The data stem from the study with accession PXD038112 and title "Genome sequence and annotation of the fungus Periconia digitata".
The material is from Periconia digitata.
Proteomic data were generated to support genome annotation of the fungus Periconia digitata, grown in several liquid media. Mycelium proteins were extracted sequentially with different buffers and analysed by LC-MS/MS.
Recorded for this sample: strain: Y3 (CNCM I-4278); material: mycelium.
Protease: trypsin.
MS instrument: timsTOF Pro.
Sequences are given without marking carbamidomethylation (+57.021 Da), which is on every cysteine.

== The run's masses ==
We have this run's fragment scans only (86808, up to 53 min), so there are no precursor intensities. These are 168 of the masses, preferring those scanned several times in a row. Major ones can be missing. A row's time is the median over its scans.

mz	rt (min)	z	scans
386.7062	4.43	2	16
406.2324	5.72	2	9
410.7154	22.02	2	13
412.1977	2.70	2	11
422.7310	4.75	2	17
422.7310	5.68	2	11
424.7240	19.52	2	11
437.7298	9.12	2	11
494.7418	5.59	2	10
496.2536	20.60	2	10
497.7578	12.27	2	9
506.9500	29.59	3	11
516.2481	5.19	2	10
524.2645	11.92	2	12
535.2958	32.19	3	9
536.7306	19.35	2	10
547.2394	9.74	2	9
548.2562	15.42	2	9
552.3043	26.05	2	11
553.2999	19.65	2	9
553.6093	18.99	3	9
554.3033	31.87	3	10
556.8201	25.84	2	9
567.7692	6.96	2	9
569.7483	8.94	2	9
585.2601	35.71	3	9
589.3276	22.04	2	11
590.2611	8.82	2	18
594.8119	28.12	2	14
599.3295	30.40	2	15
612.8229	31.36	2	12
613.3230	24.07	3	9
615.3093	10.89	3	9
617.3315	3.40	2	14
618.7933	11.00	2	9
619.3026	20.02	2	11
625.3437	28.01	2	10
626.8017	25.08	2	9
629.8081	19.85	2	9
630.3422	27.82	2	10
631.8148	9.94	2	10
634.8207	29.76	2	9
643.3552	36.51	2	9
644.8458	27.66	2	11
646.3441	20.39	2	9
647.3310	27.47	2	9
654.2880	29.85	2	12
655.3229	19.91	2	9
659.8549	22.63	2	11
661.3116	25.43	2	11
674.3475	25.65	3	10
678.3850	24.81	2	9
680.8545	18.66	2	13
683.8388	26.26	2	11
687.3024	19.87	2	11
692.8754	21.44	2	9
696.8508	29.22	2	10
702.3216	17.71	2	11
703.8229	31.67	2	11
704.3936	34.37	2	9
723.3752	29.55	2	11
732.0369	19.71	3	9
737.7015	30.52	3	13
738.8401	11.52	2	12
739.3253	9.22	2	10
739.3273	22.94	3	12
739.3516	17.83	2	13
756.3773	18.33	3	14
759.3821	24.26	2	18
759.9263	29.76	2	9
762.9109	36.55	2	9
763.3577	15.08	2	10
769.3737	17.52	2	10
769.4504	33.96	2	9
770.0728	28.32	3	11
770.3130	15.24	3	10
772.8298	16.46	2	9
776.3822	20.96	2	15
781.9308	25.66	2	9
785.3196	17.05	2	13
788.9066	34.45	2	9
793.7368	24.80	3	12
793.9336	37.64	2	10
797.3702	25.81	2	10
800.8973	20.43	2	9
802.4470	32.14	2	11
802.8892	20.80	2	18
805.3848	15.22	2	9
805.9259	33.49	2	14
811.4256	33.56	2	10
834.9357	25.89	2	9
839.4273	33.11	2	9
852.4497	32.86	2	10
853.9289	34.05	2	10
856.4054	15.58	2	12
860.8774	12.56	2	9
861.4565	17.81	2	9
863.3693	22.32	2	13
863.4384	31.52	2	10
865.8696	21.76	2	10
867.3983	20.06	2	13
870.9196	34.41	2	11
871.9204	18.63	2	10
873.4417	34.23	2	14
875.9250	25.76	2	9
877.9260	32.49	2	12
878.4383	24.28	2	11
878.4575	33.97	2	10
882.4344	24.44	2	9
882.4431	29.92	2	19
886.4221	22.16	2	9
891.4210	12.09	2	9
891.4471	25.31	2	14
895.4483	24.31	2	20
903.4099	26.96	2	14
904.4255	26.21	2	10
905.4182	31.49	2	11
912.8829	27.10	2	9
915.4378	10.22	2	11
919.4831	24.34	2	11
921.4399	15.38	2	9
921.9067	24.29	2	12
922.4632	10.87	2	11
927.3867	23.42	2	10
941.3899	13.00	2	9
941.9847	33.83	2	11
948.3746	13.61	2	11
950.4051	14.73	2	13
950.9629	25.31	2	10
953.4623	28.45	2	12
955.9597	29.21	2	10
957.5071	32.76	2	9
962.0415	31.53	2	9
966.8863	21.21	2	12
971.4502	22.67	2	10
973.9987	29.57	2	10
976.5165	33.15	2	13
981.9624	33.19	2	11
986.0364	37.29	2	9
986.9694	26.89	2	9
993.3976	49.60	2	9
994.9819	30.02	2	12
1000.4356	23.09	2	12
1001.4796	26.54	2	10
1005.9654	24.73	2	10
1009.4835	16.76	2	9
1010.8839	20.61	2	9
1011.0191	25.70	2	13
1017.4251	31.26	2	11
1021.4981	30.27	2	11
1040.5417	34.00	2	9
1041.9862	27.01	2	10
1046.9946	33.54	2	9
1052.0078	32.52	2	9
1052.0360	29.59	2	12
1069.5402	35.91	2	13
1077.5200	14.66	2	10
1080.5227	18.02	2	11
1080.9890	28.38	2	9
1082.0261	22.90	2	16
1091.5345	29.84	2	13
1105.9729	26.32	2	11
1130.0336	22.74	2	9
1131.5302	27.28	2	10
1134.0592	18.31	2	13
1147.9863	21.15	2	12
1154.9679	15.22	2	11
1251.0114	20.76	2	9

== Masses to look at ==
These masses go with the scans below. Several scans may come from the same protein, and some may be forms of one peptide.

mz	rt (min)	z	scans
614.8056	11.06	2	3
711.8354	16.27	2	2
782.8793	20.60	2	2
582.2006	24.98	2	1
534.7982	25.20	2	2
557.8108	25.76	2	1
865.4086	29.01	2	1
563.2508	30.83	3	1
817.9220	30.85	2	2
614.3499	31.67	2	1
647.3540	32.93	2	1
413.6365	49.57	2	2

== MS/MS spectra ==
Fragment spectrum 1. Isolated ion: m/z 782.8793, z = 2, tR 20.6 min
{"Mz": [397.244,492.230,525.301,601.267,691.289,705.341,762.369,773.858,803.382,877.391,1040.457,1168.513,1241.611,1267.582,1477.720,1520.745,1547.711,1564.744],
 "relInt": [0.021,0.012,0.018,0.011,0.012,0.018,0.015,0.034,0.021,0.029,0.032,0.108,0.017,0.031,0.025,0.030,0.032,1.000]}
Annotation: 397.24 -> b4, 492.23 -> y4, 525.30 -> b5, 705.34 -> y6, 762.37 -> y7, 803.38 -> b7, 877.39 -> y8, 1040.46 -> y9, 1168.51 -> y10, 1267.58 -> y11, 1477.72 -> y13, 1564.74 -> precursor
Sequences that fit:
1) SPLVQYDGNVESTR	almost certain

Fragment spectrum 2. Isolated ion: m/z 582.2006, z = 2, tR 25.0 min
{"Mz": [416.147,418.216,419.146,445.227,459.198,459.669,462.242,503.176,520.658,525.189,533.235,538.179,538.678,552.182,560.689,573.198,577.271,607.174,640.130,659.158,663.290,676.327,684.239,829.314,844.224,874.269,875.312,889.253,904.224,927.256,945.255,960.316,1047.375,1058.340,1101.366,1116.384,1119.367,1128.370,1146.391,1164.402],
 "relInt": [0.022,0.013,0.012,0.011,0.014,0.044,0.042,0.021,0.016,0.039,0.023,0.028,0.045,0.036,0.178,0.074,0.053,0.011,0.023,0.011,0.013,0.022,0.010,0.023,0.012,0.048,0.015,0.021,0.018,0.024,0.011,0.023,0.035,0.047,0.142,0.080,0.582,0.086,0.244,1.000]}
Annotation: -
Sequences that fit: unassigned

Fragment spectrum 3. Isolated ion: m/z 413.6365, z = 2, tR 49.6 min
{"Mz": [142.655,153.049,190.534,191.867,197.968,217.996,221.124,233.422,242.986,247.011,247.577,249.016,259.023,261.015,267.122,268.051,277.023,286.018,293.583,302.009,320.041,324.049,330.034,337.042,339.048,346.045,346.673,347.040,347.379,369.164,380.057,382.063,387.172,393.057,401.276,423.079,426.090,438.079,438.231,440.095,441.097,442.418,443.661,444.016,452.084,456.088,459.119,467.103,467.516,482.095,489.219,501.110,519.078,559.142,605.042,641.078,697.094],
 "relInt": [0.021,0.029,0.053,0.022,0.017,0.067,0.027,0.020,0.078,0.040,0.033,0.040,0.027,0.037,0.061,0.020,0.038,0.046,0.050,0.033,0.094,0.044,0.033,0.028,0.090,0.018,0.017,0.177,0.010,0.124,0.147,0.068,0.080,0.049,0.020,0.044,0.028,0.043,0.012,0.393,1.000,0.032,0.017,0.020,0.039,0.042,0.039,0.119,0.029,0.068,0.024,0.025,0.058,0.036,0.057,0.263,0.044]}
Annotation: -
Sequences that fit: none found

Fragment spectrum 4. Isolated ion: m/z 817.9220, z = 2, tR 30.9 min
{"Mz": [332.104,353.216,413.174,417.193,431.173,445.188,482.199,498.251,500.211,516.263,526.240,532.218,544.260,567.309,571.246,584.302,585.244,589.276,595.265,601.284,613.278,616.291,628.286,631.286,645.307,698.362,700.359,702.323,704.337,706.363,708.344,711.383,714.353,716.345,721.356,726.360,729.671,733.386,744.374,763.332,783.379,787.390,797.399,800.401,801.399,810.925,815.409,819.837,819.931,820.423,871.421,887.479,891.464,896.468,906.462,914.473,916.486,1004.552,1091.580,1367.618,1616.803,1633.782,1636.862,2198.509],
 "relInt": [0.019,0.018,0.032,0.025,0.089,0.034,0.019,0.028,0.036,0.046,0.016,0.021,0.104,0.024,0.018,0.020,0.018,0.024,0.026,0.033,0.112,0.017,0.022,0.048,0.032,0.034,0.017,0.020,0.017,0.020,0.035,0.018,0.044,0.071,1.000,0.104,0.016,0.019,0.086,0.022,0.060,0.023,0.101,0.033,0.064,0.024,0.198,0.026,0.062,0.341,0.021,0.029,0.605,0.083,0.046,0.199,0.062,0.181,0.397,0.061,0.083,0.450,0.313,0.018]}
Annotation: 332.10 -> int. DTD, 417.19 -> int. TDIS, 431.17 -> b4, 445.19 -> int. DTDI, 516.26 -> a5, 526.24 -> b5-H2O, 544.26 -> b5, 613.28 -> b6-H2O, 631.29 -> b6, 704.34 -> y7-NH3, 721.36 -> y7, 726.36 -> b7-H2O, 744.37 -> b7, 797.40 -> b8-H2O, 815.41 -> b8, 820.42 -> y8, 891.46 -> y9, 896.47 -> b9-H2O, 914.47 -> b9, 1004.55 -> y10, 1091.58 -> y11
Sequences that fit:
1) VDTDISIAVPAGTYGR	highly likely

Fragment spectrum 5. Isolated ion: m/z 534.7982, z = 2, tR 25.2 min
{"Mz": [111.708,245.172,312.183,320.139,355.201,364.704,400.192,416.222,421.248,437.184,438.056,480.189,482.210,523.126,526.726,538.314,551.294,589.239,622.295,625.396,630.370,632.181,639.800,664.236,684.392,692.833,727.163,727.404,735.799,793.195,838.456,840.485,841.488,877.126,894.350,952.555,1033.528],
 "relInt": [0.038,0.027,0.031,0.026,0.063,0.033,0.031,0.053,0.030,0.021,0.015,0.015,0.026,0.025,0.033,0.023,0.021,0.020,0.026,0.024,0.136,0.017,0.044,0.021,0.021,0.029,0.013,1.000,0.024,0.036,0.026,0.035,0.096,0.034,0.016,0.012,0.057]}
Annotation: 355.20 -> y7-H2O++, 416.22 -> y4, 421.25 -> b4-H2O, 727.40 -> y7, 840.49 -> y8
Sequences that fit:
1) VEIPLTPGSR	more likely than not

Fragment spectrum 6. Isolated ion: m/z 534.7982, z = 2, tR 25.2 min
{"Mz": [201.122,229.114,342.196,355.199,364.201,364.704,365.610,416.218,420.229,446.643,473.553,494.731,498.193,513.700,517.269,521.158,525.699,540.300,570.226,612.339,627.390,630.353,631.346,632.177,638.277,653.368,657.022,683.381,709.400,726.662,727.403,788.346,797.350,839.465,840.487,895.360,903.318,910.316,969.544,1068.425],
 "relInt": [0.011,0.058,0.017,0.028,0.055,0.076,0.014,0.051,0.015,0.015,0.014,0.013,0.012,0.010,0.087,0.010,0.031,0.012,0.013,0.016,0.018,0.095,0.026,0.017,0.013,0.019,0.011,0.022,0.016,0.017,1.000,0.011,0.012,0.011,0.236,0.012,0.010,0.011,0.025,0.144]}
Annotation: 201.12 -> a2, 229.11 -> b2, 342.20 -> b3, 355.20 -> y7-H2O++, 364.20 -> y7++, 416.22 -> y4, 517.27 -> y5, 612.34 -> y6-H2O, 630.35 -> y6, 709.40 -> y7-H2O, 727.40 -> y7, 840.49 -> y8, 969.54 -> y9
Sequences that fit:
1) VEIPLTPGSR	almost certain

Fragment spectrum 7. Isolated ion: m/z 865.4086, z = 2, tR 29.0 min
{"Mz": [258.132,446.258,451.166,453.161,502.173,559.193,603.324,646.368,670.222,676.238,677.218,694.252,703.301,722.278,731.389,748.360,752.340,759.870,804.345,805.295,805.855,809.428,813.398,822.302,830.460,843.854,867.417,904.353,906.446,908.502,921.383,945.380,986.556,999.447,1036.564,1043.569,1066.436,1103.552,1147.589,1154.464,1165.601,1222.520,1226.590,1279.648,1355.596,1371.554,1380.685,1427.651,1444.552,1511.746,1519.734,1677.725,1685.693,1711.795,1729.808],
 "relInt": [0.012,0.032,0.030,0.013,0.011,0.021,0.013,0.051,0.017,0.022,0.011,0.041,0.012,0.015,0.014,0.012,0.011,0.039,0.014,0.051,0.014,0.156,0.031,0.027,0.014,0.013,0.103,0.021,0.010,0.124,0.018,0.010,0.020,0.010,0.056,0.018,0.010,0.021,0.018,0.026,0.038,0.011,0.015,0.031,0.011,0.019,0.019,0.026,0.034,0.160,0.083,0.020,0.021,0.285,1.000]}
Annotation: 559.19 -> b5, 603.32 -> y5, 670.22 -> b6-NH3, 731.39 -> y6, 830.46 -> y7, 986.56 -> y9, 999.45 -> b10, 1043.57 -> y10, 1729.81 -> precursor
Sequences that fit:
1) QGDEEQGGVVQILDDK	highly likely

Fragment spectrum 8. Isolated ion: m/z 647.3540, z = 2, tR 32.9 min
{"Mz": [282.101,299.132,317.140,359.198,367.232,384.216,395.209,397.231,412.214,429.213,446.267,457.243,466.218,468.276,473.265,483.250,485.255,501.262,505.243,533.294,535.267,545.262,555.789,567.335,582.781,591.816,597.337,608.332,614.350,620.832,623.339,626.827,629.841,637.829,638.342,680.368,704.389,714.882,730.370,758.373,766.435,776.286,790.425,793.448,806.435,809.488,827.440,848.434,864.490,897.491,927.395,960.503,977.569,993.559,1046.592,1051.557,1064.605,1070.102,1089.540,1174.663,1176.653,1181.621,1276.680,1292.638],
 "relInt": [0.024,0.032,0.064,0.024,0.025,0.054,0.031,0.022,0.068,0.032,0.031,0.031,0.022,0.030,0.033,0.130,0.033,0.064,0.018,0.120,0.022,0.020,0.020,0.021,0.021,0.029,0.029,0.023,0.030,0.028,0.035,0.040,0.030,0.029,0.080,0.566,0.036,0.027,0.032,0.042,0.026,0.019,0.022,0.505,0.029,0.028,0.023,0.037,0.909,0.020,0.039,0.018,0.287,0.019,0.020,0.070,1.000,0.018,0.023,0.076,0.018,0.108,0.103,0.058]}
Annotation: 299.13 -> b3-H2O, 317.14 -> b3, 397.23 -> y7++, 412.21 -> b4-H2O, 446.27 -> y4, 473.27 -> a5, 483.25 -> b5-H2O, 501.26 -> b5, 533.29 -> y5, 614.35 -> b6, 638.34 -> precursor-H2O++, 680.37 -> y6, 793.45 -> y7, 848.43 -> b8, 864.49 -> y8, 977.57 -> y9, 1046.59 -> y10-H2O, 1064.61 -> y10, 1174.66 -> y11-H2O
Sequences that fit:
1) TQSIAIFSGLTR	almost certain

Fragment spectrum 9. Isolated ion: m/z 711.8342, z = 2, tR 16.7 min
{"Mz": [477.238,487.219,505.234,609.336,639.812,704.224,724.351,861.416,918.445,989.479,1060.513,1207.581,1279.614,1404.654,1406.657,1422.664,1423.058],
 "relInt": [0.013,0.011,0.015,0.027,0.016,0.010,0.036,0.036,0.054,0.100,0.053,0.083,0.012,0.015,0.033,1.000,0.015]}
Annotation: 505.23 -> b6, 609.34 -> y5, 639.81 -> y12++, 724.35 -> y6, 861.42 -> y7, 918.45 -> y8, 989.48 -> y9, 1060.51 -> y10, 1207.58 -> y11, 1422.66 -> precursor
Sequences that fit:
1) GSAFAAGHDLYSAR	almost certain

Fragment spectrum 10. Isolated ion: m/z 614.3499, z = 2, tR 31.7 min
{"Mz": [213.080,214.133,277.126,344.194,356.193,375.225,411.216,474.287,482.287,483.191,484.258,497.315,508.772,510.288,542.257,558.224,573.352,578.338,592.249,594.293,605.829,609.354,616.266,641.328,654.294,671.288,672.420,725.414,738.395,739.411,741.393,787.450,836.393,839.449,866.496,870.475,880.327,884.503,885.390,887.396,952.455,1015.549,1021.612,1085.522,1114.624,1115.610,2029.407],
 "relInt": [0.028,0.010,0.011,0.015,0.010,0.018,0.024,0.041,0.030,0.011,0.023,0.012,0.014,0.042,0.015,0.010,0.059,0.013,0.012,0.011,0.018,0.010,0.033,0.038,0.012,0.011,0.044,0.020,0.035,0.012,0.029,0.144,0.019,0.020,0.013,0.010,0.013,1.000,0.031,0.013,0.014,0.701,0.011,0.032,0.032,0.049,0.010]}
Annotation: 344.19 -> b3, 375.23 -> y3, 474.29 -> y4, 510.29 -> int. PDVVV, 573.35 -> y5, 605.83 -> precursor-NH3++, 609.35 -> int. PDVVVV, 672.42 -> y6, 787.45 -> y7, 866.50 -> y8-H2O, 884.50 -> y8, 1015.55 -> y9, 1114.62 -> y10
Sequences that fit:
1) IVMPDVVVVEK	almost certain

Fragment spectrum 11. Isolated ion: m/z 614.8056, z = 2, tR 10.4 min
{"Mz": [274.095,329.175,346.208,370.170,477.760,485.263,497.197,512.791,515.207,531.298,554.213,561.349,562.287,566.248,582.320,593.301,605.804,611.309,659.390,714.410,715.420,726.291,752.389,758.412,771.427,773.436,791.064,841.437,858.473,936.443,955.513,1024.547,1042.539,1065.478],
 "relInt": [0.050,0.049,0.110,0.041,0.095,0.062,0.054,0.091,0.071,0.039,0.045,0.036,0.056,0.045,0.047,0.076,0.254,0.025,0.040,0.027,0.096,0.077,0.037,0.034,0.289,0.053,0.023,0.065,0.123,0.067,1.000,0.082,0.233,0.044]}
Annotation: 329.18 -> y3-NH3, 346.21 -> y3, 497.20 -> b6-H2O, 515.21 -> b6, 554.21 -> b7-H2O, 605.80 -> precursor-H2O++, 714.41 -> y7, 771.43 -> y8, 841.44 -> y9-NH3, 858.47 -> y9, 936.44 -> b11-H2O, 955.51 -> y10, 1024.55 -> y11-H2O, 1042.54 -> y11, 1065.48 -> b12-NH3
Sequences that fit:
1) GESPSGGPTIAQK	almost certain

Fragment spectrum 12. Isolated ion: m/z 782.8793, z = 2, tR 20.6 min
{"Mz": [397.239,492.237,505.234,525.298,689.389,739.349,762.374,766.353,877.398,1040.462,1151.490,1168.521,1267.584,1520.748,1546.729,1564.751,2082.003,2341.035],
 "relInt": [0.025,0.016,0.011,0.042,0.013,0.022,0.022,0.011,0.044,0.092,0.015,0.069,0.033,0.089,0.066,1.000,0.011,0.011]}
Same precursor as scan 1 and at about the same time. Recurring here: that scan's b4, b5, y4, y7, y8, y9, y10 and y11.
Annotation: 397.24 -> b4, 492.24 -> y4, 525.30 -> b5, 762.37 -> y7, 877.40 -> y8, 1040.46 -> y9, 1151.49 -> y10-NH3, 1168.52 -> y10, 1267.58 -> y11, 1564.75 -> precursor
Sequences that fit:
1) SPLVQYDGNVESTR	highly likely

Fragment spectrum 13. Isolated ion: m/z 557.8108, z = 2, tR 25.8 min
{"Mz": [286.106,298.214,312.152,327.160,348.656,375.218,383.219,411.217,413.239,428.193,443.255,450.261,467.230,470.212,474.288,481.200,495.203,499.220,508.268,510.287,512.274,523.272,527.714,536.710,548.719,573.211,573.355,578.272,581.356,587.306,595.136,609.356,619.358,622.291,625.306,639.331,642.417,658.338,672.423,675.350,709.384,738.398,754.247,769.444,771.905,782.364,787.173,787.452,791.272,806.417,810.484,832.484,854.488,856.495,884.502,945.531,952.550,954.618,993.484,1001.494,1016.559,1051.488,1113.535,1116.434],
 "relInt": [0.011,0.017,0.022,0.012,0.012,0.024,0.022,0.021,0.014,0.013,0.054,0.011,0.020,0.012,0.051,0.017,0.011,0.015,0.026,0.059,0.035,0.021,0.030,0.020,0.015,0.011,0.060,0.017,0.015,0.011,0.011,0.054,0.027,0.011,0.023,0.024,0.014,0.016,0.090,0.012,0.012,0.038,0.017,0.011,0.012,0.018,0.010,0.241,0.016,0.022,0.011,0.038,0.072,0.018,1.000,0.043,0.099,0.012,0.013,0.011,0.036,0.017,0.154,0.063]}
Relative to scan 10, this peptide measures about 113.08 Da lighter. Recurring here: scan 10's y3, y4, y5, y6, y7 and y8.
Annotation: 312.15 -> int. PDV, 375.22 -> y3, 411.22 -> int. PDVV, 413.24 -> int. DVVV, 474.29 -> y4, 510.29 -> int. PDVVV, 573.36 -> y5, 609.36 -> int. PDVVVV, 672.42 -> y6, 769.44 -> y7-H2O, 787.45 -> y7, 884.50 -> y8
Sequences that fit:
1) VMPDVVVVEK	almost certain

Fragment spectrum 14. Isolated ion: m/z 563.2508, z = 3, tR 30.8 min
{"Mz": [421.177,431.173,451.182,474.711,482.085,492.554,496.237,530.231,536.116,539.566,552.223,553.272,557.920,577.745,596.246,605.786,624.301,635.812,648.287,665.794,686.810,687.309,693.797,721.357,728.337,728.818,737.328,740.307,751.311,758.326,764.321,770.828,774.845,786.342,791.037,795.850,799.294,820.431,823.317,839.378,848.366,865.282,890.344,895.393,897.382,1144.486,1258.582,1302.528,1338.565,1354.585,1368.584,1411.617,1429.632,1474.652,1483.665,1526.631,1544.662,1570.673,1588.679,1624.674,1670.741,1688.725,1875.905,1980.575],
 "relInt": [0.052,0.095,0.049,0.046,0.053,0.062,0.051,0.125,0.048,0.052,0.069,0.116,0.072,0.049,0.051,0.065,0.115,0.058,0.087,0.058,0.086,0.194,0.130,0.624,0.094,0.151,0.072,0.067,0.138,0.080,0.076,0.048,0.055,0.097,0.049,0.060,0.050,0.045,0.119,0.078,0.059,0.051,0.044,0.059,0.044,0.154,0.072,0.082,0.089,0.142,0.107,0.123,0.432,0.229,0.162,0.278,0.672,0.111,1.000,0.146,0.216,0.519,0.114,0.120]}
Annotation: -
Sequences that fit: unidentified

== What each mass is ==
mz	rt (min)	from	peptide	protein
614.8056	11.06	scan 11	GESPSGGPTIAQK	Arrestin C-terminal-like domain-containing protein (A0A9W4UUM9)
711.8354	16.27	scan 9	GSAFAAGHDLYSAR	Deoxyuridine 5'-triphosphate nucleotidohydrolase (A0A9W4XHS9)
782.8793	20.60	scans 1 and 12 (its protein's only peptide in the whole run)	SPLVQYDGNVESTR	Uncharacterized protein (A0A9W4UKQ7) (rests on one peptide)
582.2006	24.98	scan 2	unknown	-
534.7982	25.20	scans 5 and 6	VEIPLTPGSR	Arrestin C-terminal-like domain-containing protein (A0A9W4UUM9)
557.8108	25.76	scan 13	VMPDVVVVEK	Deoxyuridine 5'-triphosphate nucleotidohydrolase (A0A9W4XHS9)
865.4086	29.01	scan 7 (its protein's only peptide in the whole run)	QGDEEQGGVVQILDDK	Transcription initiation factor TFIID subunit 1 histone acetyltransferase domain-containing protein (A0A9W4XXT5) (rests on one peptide)
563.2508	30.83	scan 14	unknown	-
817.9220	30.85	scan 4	VDTDISIAVPAGTYGR	Deoxyuridine 5'-triphosphate nucleotidohydrolase (A0A9W4XHS9)
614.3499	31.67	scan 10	IVMPDVVVVEK	Deoxyuridine 5'-triphosphate nucleotidohydrolase (A0A9W4XHS9)
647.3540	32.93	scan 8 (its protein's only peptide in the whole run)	TQSIAIFSGLTR	FAS1 domain-containing protein (A0A9W4XEM7) (rests on one peptide)
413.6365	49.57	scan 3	unknown	-

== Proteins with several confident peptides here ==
- Scans 4, 9, 10 and 13: 4 peptides of Deoxyuridine 5'-triphosphate nucleotidohydrolase (PDIGIT_LOCUS5167, A0A9W4XHS9). These scans cover residues 91-104, 116-131 and 187-197 of its 219 residues.
- Scans 6 and 11: 2 peptides of Arrestin C-terminal-like domain-containing protein (PDIGIT_LOCUS14455, A0A9W4UUM9). These scans cover residues 348-360 and 791-800 of its 817 residues. Scan 5 may belong here too.